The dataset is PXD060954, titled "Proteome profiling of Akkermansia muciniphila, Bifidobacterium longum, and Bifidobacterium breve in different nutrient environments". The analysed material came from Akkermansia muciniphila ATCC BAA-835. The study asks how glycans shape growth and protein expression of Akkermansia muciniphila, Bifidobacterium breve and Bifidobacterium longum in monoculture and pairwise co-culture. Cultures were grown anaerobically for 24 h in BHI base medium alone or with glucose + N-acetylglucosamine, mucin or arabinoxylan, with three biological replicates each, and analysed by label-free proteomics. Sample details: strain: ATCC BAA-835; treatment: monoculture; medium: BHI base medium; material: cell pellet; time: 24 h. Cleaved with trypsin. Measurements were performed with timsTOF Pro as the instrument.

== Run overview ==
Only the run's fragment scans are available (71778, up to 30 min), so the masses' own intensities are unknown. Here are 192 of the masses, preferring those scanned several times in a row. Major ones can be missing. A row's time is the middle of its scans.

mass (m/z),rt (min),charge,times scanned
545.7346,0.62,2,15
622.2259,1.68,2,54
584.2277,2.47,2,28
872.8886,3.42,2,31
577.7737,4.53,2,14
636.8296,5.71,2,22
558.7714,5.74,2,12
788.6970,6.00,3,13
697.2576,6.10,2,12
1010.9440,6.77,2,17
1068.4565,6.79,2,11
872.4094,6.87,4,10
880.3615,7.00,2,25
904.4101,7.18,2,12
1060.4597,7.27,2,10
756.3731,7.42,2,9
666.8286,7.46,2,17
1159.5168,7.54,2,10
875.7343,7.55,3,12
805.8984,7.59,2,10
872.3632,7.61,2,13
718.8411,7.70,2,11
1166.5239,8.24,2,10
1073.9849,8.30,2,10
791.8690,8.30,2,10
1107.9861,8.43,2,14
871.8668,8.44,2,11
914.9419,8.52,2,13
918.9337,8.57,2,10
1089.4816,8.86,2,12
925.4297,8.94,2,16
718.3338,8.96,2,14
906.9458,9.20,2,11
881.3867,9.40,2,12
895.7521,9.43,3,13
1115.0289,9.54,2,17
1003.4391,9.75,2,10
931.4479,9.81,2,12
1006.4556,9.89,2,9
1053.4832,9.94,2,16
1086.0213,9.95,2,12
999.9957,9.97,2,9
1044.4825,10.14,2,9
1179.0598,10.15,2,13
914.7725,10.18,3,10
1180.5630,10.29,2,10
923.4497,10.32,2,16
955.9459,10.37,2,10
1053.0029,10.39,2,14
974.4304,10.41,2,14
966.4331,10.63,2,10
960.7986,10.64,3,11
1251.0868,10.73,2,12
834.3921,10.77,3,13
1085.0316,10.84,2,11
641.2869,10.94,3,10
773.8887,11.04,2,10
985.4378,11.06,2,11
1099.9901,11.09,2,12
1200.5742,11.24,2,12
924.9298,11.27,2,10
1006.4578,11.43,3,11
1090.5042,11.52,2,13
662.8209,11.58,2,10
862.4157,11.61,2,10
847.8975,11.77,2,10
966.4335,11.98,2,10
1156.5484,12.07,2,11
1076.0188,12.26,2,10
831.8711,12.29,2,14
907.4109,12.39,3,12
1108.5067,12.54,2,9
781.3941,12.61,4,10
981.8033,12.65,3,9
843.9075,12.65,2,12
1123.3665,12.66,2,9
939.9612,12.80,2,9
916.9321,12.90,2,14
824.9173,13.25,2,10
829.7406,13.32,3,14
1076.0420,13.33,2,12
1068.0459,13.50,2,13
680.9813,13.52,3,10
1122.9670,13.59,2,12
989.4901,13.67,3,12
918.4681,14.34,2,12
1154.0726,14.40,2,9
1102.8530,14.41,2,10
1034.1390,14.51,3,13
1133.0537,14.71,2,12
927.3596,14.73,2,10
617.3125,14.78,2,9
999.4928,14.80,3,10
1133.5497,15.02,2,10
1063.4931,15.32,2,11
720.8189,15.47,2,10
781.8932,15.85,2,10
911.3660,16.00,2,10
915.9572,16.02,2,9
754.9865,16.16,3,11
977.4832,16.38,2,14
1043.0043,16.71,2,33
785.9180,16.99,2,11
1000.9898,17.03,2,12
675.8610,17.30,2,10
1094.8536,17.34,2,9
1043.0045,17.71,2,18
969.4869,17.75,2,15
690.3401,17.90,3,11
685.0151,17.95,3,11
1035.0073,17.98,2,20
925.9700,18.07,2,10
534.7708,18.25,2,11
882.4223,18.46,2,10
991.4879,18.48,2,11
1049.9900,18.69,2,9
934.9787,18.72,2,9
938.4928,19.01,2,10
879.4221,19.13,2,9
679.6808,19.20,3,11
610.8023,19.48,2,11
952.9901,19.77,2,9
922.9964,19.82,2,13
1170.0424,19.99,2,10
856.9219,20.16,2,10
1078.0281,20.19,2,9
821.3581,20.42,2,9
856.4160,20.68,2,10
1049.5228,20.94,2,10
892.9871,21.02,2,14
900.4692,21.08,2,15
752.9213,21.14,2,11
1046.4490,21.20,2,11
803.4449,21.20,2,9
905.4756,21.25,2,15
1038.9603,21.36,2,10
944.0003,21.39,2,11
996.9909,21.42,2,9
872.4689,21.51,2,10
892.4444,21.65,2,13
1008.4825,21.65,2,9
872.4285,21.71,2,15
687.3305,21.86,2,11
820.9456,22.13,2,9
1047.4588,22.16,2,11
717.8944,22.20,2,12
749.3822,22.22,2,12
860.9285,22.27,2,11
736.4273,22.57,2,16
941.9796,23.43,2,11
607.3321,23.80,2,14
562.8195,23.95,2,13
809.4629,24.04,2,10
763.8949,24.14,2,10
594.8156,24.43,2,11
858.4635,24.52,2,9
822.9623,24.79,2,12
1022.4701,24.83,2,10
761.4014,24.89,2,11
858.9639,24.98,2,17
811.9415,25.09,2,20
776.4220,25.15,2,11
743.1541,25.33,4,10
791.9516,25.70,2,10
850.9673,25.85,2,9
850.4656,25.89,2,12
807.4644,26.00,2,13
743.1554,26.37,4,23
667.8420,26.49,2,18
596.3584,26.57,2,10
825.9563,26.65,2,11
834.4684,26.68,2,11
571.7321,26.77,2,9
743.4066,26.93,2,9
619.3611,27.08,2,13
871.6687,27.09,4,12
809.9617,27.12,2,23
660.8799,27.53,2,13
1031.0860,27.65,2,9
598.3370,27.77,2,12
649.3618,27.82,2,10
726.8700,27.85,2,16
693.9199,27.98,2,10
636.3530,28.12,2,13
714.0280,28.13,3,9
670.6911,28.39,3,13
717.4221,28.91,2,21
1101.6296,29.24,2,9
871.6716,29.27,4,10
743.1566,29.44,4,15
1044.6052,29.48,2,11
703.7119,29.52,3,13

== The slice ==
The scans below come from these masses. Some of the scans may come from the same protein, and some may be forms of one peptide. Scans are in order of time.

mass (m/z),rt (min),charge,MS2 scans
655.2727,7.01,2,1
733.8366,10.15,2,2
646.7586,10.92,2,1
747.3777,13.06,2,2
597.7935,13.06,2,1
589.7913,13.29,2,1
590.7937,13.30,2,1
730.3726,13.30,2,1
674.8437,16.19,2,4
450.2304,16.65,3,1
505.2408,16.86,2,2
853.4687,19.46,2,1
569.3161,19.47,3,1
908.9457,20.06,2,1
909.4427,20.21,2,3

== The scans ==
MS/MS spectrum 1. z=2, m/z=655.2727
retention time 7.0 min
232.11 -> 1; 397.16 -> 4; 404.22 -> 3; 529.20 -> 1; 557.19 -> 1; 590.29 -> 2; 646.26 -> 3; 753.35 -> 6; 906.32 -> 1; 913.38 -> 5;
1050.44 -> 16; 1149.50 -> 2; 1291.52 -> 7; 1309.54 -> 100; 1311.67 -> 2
Assignment: C(cam)VHC(cam)YADASAR (0.99)
Assignments:
1309.54 precursor
1050.44 y9
753.35 y7
913.38 y8
397.16 b3
646.26 precursor-H2O++
404.22 y4
590.29 y6
1149.50 y10
906.32 b7
232.11 a2
557.19 b4
529.20 a4

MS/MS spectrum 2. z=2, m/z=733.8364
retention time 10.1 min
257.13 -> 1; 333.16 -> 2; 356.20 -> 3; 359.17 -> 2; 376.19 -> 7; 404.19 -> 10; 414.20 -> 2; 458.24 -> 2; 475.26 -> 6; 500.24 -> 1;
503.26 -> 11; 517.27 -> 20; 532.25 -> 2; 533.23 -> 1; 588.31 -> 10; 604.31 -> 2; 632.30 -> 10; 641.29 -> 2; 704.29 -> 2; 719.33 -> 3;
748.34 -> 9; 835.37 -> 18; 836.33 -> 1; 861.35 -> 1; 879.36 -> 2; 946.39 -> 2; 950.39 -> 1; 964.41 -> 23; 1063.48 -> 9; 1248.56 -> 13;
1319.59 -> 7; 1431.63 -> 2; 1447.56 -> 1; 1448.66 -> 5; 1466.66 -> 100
Assignment: FAGGAVESC(cam)APASSR (0.99)
Assignments:
1466.66 precursor
964.41 y9
517.27 y5
835.37 y8
1248.56 y13
503.26 b6
588.31 y6
404.19 b5
632.30 b7
1063.48 y10
748.34 y7
1319.59 y14
376.19 a5
475.26 a6
719.33 b8
333.16 b4
604.31 a7
879.36 b9
946.39 y9-H2O
861.35 b9-H2O
257.13 AGGA internal
950.39 b10
500.24 y5-NH3

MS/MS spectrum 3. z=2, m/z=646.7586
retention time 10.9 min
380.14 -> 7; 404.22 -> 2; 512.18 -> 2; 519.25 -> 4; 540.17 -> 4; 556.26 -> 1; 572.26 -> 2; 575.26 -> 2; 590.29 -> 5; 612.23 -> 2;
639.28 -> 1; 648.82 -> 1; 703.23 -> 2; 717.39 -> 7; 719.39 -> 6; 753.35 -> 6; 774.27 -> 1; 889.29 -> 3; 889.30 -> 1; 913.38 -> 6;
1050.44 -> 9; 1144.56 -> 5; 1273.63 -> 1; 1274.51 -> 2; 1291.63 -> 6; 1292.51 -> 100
Relative to scan 1, the neutral mass is about 17.03 Da lighter. The peaks in common include that scan's y4, y6, y7, y8 and y9. Moved by the same mass: that scan's b3 to 380.14, b4 to 540.17, b7 to 889.30.
Assignment: C(pyrocam)VHC(cam)YADASAR (0.90)
Assignments:
1292.51 precursor
1050.44 y9
380.14 b3
753.35 y7
913.38 y8
590.29 y6
540.17 b4
519.25 y5
404.22 y4
575.26 y10++
703.23 b5
889.30 b7
774.27 b6

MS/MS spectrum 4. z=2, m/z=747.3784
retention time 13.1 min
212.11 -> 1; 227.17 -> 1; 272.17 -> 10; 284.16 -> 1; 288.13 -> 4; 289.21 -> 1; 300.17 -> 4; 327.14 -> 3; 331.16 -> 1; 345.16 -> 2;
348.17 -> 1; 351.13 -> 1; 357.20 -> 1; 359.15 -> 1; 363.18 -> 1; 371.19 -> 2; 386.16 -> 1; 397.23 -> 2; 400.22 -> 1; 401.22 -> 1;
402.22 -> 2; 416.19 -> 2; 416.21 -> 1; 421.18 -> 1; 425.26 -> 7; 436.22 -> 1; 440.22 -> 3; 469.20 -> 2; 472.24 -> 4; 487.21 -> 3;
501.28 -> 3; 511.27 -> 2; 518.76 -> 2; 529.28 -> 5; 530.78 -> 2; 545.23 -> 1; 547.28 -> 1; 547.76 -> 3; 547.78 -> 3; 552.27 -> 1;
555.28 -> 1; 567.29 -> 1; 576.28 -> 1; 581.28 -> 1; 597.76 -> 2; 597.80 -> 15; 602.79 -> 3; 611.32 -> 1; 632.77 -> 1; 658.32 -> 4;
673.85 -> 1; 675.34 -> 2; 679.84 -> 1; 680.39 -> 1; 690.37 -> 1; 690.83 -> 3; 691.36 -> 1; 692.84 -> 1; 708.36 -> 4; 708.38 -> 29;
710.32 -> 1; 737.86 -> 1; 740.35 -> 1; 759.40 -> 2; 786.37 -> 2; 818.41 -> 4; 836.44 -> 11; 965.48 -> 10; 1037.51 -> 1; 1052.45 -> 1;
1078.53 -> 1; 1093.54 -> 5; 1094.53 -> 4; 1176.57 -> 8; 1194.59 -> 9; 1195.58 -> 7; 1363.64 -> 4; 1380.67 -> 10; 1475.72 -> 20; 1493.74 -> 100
Assignment: LWTGAEQPADHLR (0.99)
Assignments:
1493.74 precursor
708.38 y6
597.80 y11++
836.44 y7
1380.67 y12
272.17 a2
965.48 y8
1194.59 y11
1176.57 y11-H2O
425.26 y3
529.28 b5
1093.54 y10
300.17 b2
658.32 b6
288.13 WT internal
818.41 y7-H2O
1363.64 y12-NH3
690.83 y12++
501.28 a5
440.22 b4-H2O
518.76 y9++
416.19 WTGA internal
511.27 b5-H2O
786.37 b7
401.22 b3
1052.45 b10-NH3
611.32 y5
690.37 y6-H2O
547.28 y10++
359.15 TGAE internal
421.18 PADH internal

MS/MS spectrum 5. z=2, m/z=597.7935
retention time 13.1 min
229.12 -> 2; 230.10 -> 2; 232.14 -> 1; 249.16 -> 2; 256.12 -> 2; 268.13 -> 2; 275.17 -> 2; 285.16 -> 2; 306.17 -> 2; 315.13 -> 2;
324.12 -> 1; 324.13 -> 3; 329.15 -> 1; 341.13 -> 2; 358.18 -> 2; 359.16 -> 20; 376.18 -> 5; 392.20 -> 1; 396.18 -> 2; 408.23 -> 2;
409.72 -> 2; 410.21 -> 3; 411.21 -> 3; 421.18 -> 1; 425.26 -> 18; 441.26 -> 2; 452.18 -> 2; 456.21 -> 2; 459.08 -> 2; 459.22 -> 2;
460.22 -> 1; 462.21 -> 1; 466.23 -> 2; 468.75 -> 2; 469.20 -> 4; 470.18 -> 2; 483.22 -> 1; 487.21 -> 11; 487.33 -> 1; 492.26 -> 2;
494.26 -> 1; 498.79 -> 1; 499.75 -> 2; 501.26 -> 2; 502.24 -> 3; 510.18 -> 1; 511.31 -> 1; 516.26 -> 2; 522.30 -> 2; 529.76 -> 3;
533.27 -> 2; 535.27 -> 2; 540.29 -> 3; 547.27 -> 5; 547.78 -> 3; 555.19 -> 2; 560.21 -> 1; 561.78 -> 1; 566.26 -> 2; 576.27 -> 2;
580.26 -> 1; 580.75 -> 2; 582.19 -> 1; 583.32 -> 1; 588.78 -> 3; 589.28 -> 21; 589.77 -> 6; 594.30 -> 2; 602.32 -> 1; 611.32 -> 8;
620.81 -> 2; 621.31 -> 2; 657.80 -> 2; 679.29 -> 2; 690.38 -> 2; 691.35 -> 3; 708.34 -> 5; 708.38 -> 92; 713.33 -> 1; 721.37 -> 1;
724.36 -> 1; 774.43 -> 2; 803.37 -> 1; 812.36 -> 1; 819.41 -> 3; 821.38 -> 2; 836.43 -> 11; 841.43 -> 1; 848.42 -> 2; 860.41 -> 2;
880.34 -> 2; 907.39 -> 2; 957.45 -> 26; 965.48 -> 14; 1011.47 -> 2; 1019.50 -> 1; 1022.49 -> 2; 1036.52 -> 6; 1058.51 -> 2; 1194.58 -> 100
Compared with scan 4, this peptide measures about 299.17 Da lighter. Recurring here: scan 4's y3, y5, y6, y7, y8 and y10++. Shifted by that mass: scan 4's b6 to 359.16 (b4 here), b7 to 487.21 (b5 here).
Assignment: TGAEQPADHLR (0.99)
Assignments:
1194.58 precursor
708.38 y6
589.28 precursor-NH3++
359.16 b4
425.26 y3
965.48 y8
487.21 b5
836.43 y7
611.32 y5
1036.52 y9
547.27 y10++
469.20 b5-H2O
819.41 y7-NH3
540.29 y4
691.35 y6-NH3
410.21 y7-NH3++
566.26 b6-H2O
470.18 b5-NH3
907.39 b9
306.17 y5++
409.72 y7-H2O++
594.30 y5-NH3
1019.50 y9-NH3
329.15 AEQ internal
421.18 PADH internal

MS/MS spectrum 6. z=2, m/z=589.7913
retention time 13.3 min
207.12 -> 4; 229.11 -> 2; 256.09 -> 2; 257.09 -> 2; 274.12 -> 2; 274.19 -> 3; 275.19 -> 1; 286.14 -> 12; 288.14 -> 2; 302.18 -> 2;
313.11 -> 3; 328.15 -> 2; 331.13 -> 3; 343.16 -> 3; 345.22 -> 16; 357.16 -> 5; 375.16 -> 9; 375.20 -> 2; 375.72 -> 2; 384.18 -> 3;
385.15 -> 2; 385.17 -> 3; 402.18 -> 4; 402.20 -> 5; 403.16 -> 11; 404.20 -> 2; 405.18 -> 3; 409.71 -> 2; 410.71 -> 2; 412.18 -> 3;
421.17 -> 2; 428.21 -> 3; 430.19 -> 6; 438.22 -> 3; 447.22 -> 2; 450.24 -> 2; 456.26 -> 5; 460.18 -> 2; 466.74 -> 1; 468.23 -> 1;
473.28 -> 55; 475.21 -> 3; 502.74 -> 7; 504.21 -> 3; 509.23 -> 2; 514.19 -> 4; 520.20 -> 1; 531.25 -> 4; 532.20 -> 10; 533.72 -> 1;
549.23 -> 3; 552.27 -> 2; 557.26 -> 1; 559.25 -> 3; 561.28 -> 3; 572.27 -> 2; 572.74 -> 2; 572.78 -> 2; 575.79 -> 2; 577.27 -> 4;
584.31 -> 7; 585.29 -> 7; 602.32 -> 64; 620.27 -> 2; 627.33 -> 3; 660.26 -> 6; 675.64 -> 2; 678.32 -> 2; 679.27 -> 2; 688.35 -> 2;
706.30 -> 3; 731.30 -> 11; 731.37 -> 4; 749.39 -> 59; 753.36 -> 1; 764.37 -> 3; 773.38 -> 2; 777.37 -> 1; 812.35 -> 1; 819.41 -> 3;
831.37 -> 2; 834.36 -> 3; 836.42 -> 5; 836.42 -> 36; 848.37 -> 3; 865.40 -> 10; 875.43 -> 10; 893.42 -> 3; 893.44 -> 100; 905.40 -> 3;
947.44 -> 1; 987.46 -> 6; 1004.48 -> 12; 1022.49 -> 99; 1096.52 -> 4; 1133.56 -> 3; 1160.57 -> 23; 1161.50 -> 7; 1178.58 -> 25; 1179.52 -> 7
Assignment: GVEGSFEQAVR (0.99)
Assignments:
893.44 y8
1022.49 y9
602.32 y5
749.39 y6
473.28 y4
836.42 y7
1178.58 precursor
345.22 y3
1004.48 b10
286.14 b3
875.43 y8-H2O
585.29 y5-NH3
584.31 y5-H2O
502.74 y9-H2O++
430.19 b5
402.20 a5
456.26 y4-NH3
577.27 b6
274.19 y2
438.22 y8-H2O++
559.25 b6-H2O
405.18 FEQ internal
343.16 b4
412.18 b5-H2O
905.40 b9
428.21 EQAV internal
561.28 y10++
834.36 b8
706.30 b7
421.17 EGSF internal
409.71 y7-H2O++
447.22 y8++
552.27 y10-H2O++
375.20 y6++

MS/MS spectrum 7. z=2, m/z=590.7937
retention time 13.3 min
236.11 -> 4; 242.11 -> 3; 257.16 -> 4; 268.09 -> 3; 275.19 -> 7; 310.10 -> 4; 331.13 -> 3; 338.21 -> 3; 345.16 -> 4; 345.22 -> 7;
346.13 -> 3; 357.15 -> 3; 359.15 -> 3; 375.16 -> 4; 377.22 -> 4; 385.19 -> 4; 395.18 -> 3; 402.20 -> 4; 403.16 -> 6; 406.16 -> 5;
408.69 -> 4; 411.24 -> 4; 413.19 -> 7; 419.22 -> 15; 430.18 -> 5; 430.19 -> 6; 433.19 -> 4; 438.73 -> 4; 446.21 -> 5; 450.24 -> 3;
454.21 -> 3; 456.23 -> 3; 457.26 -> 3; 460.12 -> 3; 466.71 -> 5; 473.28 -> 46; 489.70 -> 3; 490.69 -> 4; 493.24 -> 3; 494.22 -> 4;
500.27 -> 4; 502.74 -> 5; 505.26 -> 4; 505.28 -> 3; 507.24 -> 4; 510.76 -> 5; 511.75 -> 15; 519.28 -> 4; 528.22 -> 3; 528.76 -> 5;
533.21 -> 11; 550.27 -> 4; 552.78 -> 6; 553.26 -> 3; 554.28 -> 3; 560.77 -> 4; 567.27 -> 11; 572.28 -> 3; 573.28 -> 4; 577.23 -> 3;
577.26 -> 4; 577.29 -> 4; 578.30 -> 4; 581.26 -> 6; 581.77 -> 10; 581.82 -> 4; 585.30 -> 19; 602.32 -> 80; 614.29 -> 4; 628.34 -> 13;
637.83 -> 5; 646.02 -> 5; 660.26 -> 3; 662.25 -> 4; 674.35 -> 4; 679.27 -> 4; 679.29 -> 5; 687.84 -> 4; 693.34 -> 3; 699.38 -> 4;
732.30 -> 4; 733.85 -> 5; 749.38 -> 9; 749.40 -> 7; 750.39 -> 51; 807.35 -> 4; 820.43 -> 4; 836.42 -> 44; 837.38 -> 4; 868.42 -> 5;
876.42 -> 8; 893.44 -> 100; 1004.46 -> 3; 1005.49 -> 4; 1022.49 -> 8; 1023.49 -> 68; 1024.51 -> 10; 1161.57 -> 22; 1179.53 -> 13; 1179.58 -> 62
Assignment: GVEGSFEQAVR with an M+2 precursor (0.99)
Assignments:
893.44 y8
602.32 y5
750.39 y6 13C
473.28 y4
836.42 y7
585.30 y5-NH3
511.75 y9++
876.42 y8-NH3
1022.49 y9
345.22 y3
749.40 y6
552.78 y10-NH3++
430.19 b5
502.74 y9-H2O++
257.16 y2-NH3
577.26 b6
402.20 a5
1004.46 b10

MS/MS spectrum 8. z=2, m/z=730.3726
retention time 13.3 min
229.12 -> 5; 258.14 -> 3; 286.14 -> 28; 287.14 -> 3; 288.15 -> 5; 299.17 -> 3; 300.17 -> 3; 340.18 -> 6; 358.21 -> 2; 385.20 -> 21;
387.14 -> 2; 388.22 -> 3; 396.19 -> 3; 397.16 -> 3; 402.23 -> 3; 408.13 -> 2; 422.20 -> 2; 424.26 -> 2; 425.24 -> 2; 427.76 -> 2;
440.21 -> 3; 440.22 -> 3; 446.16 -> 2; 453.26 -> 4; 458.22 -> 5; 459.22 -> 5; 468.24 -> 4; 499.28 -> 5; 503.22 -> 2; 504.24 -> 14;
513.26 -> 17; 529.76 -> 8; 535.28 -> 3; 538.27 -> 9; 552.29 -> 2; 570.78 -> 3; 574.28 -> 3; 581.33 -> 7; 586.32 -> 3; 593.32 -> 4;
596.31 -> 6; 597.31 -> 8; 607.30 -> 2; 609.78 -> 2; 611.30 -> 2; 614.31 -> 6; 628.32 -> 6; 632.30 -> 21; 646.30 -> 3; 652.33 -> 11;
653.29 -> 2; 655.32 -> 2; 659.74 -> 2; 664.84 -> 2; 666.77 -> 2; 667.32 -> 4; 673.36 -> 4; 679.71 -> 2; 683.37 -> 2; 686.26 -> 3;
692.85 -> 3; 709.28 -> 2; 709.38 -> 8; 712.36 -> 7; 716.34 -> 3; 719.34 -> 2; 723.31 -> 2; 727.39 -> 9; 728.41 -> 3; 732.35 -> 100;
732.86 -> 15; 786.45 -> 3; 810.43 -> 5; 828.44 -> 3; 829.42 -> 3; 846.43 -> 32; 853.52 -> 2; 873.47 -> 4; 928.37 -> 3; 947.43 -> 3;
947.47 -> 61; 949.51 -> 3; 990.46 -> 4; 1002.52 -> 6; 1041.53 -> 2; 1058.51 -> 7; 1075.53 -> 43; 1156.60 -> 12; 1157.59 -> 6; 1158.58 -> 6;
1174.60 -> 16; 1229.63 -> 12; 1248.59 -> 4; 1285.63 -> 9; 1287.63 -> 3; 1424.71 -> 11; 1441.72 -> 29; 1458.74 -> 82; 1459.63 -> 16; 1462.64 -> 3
Assignment: GVEVQTLTQEEAR (0.99)
Assignments:
947.47 y8
1075.53 y9
846.43 y7
286.14 b3
632.30 y5
385.20 b4
513.26 b5
1174.60 y10
504.24 y4
1156.60 y10-H2O
652.33 y11++
538.27 y9++
727.39 b7
1285.63 b12
529.76 y9-NH3++
709.38 b7-H2O
1058.51 y9-NH3
614.31 b6
596.31 b6-H2O
1157.59 y10-NH3
1158.58 y10-NH3 13C
810.43 b8-H2O
229.12 VE internal
458.22 EVQT internal
828.44 b8
829.42 y7-NH3
258.14 a3
692.85 y12-H2O++

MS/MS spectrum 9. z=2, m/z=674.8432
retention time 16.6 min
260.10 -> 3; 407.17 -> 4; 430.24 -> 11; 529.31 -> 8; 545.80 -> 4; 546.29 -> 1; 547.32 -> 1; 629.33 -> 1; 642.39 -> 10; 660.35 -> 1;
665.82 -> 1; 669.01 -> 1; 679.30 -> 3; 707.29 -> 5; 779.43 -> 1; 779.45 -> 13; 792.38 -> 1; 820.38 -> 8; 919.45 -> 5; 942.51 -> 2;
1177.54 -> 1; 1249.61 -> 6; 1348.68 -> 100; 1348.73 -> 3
Assignment: VC(cam)FYHLVPTGR (0.99)
Assignments:
1348.68 precursor
779.45 y7
430.24 y4
642.39 y6
529.31 y5
820.38 b6
1249.61 y10
707.29 b5
919.45 b7
407.17 b3
260.10 b2
679.30 a5
942.51 y8
792.38 a6

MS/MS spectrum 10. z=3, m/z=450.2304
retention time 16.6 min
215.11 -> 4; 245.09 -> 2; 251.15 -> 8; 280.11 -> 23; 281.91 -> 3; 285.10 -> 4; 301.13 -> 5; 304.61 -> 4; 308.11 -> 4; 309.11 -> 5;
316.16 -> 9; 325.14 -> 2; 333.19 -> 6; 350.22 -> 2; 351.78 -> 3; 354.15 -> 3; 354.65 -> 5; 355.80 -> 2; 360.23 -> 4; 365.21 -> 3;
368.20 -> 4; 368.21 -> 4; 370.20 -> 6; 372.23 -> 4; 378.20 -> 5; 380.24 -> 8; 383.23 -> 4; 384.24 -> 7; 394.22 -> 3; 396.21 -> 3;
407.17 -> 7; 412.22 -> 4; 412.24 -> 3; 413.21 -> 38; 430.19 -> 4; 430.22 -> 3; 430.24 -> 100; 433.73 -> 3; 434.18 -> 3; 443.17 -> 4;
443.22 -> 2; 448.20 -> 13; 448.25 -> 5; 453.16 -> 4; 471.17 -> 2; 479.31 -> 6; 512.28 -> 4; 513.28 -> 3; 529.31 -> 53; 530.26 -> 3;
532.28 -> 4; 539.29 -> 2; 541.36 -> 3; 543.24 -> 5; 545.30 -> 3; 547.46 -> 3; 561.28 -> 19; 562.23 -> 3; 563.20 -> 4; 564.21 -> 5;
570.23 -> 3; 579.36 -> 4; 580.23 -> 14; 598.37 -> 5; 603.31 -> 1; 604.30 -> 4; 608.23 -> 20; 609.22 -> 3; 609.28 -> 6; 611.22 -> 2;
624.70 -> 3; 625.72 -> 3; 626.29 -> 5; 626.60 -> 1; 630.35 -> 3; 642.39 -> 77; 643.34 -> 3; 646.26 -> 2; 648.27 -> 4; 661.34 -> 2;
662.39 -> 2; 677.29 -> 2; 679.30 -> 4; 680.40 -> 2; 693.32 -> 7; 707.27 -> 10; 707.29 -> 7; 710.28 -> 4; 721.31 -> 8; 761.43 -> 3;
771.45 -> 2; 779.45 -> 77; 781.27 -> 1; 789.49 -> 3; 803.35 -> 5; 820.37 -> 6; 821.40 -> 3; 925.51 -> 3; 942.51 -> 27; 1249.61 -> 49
Same neutral mass as scan 9, at another charge and at about the same time. Recurring here: scan 9's b5, b6, y4, y5, y6, y7, y8 and y10.
Assignment: VC(cam)FYHLVPTGR (0.99)
Assignments:
430.24 y4
779.45 y7
642.39 y6
529.31 y5
1249.61 y10
413.21 y4-NH3
942.51 y8
608.23 C(cam)FYH internal
561.28 FYHL internal
448.20 FYH internal
316.16 y3-NH3
251.15 HL internal
407.17 b3
707.29 b5
820.37 b6
333.19 y3
215.11 y2-NH3
512.28 y5-NH3
679.30 a5
545.30 y9++
354.15 b5++
513.28 YHLV internal
761.43 y7-H2O
412.24 y4-H2O
570.23 b4
350.22 HLV internal

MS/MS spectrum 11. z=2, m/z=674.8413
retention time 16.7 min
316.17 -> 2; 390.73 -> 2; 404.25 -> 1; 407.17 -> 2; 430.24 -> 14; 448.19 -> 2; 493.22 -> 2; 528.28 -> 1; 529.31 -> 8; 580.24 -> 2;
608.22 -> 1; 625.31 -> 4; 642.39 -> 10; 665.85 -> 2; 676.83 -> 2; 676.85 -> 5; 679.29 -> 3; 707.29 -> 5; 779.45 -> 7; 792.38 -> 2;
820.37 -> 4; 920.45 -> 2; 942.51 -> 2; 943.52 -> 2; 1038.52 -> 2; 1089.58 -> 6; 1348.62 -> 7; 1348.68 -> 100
Same neutral mass as scan 10, in a different charge state and at about the same time. Shared peaks include scan 10's b3, b5, b6, y4, y5, y6, y7 and y8.
Assignment: VC(cam)FYHLVPTGR (0.99)
Assignments:
1348.68 precursor
430.24 y4
642.39 y6
529.31 y5
779.45 y7
1089.58 y9
707.29 b5
625.31 y10++
820.37 b6
679.29 a5
792.38 a6
943.52 y8 13C
316.17 y3-NH3
942.51 y8
448.19 FYH internal
665.85 precursor-H2O++
407.17 b3
608.22 C(cam)FYH internal

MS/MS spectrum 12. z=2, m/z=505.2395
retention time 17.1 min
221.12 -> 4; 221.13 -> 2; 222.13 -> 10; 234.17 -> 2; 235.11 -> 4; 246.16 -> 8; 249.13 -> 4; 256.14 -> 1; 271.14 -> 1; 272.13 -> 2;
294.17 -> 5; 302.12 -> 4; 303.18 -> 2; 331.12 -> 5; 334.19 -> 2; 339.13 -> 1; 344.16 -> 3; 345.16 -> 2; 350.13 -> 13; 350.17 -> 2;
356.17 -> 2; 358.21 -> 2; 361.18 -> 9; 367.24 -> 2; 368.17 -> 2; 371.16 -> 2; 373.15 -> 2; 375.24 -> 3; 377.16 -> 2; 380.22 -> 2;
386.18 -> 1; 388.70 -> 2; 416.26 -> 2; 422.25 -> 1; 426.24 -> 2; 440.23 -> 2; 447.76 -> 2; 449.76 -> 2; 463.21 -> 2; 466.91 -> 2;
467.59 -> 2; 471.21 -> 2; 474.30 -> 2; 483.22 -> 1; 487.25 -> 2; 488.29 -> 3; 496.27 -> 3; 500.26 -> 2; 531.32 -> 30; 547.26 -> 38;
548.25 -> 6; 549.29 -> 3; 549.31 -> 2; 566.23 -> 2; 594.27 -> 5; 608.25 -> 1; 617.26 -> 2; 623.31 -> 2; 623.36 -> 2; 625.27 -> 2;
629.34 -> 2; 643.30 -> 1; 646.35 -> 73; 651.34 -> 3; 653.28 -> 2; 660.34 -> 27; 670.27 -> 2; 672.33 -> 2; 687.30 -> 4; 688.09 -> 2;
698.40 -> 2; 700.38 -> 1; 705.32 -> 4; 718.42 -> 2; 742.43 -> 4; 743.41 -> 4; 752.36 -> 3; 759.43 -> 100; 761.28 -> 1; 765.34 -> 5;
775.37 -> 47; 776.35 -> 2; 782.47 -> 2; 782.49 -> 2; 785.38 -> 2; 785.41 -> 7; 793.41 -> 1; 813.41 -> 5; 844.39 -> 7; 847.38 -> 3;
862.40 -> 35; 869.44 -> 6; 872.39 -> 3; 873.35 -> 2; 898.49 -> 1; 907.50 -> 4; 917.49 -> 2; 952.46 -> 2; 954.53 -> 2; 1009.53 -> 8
Assignment: FSDLWDAR (0.99)
Assignments:
775.37 y6
547.26 y4
862.40 y7
660.34 y5
350.13 b3
361.18 y3
246.16 y2
844.39 y7-H2O
235.11 b2
344.16 y3-NH3
373.15 WDA internal
463.21 b4

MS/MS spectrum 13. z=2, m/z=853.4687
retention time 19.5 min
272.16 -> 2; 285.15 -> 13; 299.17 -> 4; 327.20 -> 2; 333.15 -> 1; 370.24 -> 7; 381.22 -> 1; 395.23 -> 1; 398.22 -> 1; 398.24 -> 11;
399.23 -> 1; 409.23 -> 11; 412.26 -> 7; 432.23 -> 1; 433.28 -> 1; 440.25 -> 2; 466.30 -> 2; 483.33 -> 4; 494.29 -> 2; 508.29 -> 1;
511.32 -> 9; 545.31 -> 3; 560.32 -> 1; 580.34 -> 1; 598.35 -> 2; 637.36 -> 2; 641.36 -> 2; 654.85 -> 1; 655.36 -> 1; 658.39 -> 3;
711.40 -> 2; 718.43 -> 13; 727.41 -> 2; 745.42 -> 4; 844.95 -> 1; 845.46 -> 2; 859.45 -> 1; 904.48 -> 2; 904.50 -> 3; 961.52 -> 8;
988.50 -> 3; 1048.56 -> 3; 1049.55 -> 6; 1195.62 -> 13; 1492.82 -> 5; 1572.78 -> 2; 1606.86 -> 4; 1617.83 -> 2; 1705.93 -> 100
Assignment: VNALLFSGGEPLVHPR (0.99)
Assignments:
1705.93 precursor
1195.62 y11
285.15 b3
718.43 y6
409.23 y3
398.24 b4
511.32 b5
961.52 y9
412.26 NALL internal
370.24 a4
1492.82 y14
299.17 NAL internal
745.42 b7
1606.86 y15
483.33 a5
904.50 y8
1048.56 y10
658.39 b6
988.50 b10
711.40 y13++
494.29 b5-NH3
641.36 b6-NH3
727.41 b7-H2O
654.85 y12++
844.95 precursor-NH3++
859.45 b9
508.29 y4
381.22 b4-NH3

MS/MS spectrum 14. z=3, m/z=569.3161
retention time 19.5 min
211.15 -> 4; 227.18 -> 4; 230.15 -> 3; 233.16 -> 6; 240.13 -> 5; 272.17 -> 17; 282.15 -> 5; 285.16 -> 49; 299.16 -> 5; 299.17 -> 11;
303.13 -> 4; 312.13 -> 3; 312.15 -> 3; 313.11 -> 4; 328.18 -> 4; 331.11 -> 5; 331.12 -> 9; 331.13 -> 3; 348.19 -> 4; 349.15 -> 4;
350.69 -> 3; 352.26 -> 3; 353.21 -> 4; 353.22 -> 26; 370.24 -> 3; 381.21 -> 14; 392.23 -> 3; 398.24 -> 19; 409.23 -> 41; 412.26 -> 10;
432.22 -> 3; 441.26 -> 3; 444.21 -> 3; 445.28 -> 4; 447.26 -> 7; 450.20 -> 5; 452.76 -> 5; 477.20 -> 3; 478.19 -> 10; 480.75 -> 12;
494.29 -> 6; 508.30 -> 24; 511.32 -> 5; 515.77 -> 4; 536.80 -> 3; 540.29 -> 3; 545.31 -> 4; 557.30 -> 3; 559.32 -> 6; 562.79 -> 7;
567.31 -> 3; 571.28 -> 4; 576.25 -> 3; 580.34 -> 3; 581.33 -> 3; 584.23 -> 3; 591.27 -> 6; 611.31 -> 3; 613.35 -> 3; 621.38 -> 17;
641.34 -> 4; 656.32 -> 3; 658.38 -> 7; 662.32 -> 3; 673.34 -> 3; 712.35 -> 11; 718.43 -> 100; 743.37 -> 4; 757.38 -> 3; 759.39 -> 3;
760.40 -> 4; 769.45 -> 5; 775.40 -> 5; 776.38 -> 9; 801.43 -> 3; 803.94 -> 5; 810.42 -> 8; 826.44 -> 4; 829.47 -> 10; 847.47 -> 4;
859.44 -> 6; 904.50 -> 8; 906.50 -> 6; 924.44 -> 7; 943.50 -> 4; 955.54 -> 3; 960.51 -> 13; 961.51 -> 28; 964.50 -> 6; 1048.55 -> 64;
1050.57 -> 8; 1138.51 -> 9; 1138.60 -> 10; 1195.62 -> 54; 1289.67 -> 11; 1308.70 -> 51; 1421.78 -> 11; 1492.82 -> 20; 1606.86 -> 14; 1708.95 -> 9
Same neutral mass as scan 13, in a different charge state and at about the same time. Recurring here: scan 13's y4, y6, y8, y9, y10, y11, y14 and y15.
Assignment: VNALLFSGGEPLVHPR (0.99)
Assignments:
718.43 y6
1048.55 y10
1195.62 y11
1308.70 y12
285.16 b3
409.23 y3
961.51 y9
508.30 y4
1492.82 y14
398.24 b4
272.17 y2
621.38 y5
1606.86 y15
381.21 b4-NH3
1421.78 y13
829.47 y7-H2O
331.12 SGGE internal
904.50 y8
658.38 b6
494.29 b5-NH3
803.94 y15++
511.32 b5
452.76 y8++
348.19 LFS internal
943.50 y9-H2O
515.77 y10-H2O++
847.47 y7
445.28 ALLF internal
370.24 a4

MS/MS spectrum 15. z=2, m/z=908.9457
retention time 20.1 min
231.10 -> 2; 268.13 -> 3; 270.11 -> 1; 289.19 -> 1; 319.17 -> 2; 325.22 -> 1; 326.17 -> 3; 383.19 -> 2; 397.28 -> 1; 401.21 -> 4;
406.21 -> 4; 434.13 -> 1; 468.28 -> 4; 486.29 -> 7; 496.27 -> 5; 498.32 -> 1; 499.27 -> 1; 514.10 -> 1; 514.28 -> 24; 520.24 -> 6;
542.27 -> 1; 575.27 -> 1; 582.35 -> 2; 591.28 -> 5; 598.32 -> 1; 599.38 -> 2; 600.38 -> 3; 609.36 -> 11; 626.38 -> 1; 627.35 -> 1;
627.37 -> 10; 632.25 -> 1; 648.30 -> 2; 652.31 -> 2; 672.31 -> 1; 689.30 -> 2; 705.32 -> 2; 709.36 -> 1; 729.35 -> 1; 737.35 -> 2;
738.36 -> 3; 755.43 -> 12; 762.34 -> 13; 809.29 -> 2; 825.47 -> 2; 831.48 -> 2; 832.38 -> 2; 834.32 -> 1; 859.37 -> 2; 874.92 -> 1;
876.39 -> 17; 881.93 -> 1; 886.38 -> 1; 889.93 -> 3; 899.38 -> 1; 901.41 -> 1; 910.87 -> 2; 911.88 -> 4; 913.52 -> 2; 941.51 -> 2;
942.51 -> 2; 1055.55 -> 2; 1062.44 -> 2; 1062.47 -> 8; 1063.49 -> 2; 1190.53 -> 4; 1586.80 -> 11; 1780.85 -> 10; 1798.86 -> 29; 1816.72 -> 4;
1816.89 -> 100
Assignment: ETLGLLQWNGGGANSSGR (0.99)
Assignments:
1816.89 precursor
514.28 b5
876.39 y10
762.34 y9
755.43 b7
609.36 b6-H2O
1586.80 y16
627.37 b6
1062.47 y11
486.29 a5
520.24 y5
496.27 b5-H2O
591.28 y6
1190.53 y12
401.21 b4
406.21 y4
326.17 b3-H2O
859.37 y10-NH3
705.32 y8
1055.55 b9
737.35 y15++
652.31 y13++
913.52 a8
941.51 b8
231.10 b2
648.30 y7
383.19 b4-H2O
319.17 y3
397.28 LGLL internal

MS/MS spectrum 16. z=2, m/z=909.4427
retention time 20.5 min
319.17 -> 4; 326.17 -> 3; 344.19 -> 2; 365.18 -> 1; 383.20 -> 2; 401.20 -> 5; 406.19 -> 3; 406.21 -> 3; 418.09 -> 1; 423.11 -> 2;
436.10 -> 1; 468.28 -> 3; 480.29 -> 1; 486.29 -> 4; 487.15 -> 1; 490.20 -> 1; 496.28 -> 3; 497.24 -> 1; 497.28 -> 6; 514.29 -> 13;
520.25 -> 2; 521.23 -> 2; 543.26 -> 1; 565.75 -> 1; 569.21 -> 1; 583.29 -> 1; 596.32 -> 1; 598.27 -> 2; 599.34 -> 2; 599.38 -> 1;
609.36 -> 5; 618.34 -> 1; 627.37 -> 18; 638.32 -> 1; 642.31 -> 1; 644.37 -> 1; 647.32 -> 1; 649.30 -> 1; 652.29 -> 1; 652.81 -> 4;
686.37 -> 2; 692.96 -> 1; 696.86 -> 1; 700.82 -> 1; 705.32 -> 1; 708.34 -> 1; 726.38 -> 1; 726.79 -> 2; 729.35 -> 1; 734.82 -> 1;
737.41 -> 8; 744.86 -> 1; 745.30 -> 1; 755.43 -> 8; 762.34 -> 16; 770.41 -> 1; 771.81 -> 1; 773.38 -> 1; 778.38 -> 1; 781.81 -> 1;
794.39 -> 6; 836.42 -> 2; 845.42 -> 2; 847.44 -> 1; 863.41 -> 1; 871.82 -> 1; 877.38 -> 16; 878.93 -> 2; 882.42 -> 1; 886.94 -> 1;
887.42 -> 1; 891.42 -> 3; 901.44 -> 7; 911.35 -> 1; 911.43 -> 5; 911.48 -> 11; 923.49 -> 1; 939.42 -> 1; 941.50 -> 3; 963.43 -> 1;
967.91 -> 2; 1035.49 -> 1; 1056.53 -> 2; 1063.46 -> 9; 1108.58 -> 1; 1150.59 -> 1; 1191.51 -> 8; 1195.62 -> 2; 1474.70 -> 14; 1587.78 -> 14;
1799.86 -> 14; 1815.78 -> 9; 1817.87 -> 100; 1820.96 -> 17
Against scan 15, the neutral mass is about 0.99 Da heavier. Shared peaks include scan 15's b6, b7, b8, y3, y4, y5, y8 and y9. Moved by the same mass, divided by the ion's charge: scan 15's b9 to 1056.53, y10 to 877.38, y11 to 1063.46, y12 to 1191.51, y13++ to 652.81.
Assignment: ETLGLLQWN(deam)GGGANSSGR (0.99)
Assignments:
1817.87 precursor
627.37 b6
762.34 y9
877.38 y10
1474.70 y15
1587.78 y16
514.29 b5
1063.46 y11
1191.51 y12
755.43 b7
737.41 b7-H2O
794.39 y16++
609.36 b6-H2O
401.20 b4
652.81 y13++
486.29 a5
319.17 y3
941.50 b8
406.21 y4
496.28 b5-H2O
326.17 b3-H2O
520.25 y5
383.20 b4-H2O
344.19 b3
836.42 y17-NH3++
1056.53 b9
599.38 a6
700.82 y14-NH3++
923.49 b8-H2O
729.35 y15-NH3++
705.32 y8

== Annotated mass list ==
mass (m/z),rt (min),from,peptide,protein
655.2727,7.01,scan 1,C(cam)VHC(cam)YADASAR,Pre-heme d1 synthase (B2UQ90)
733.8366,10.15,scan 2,FAGGAVESC(cam)APASSR,Pre-heme d1 synthase (B2UQ90)
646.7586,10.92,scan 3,C(pyrocam)VHC(cam)YADASAR,Pre-heme d1 synthase (B2UQ90)
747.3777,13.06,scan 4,LWTGAEQPADHLR,Pre-heme d1 synthase (B2UQ90)
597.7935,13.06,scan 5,TGAEQPADHLR,Pre-heme d1 synthase (B2UQ90)
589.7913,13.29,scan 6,GVEGSFEQAVR,Pre-heme d1 synthase (B2UQ90)
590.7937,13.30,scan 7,GVEGSFEQAVR with an M+2 precursor,Pre-heme d1 synthase (B2UQ90)
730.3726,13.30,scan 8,GVEVQTLTQEEAR,Pre-heme d1 synthase (B2UQ90)
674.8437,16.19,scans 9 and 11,VC(cam)FYHLVPTGR,Pre-heme d1 synthase (B2UQ90)
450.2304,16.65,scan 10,VC(cam)FYHLVPTGR,Pre-heme d1 synthase (B2UQ90)
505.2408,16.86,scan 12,FSDLWDAR,Pre-heme d1 synthase (B2UQ90)
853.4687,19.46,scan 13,VNALLFSGGEPLVHPR,Pre-heme d1 synthase (B2UQ90)
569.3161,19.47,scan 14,VNALLFSGGEPLVHPR,Pre-heme d1 synthase (B2UQ90)
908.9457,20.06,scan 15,ETLGLLQWNGGGANSSGR,Pre-heme d1 synthase (B2UQ90)
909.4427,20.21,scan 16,ETLGLLQWN(deam)GGGANSSGR,Pre-heme d1 synthase (B2UQ90)

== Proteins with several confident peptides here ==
- Scans 1, 2, 3, 4, 5, 6, 7, 8, 9, 10, 11, 12, 13, 14, 15 and 16: 10 peptides of Pre-heme d1 synthase (Amuc_0791, B2UQ90). These scans cover residues 7-19, 29-43, 61-71, 94-109, 165-175, 216-239, 287-304 and 334-341 of its 415 residues.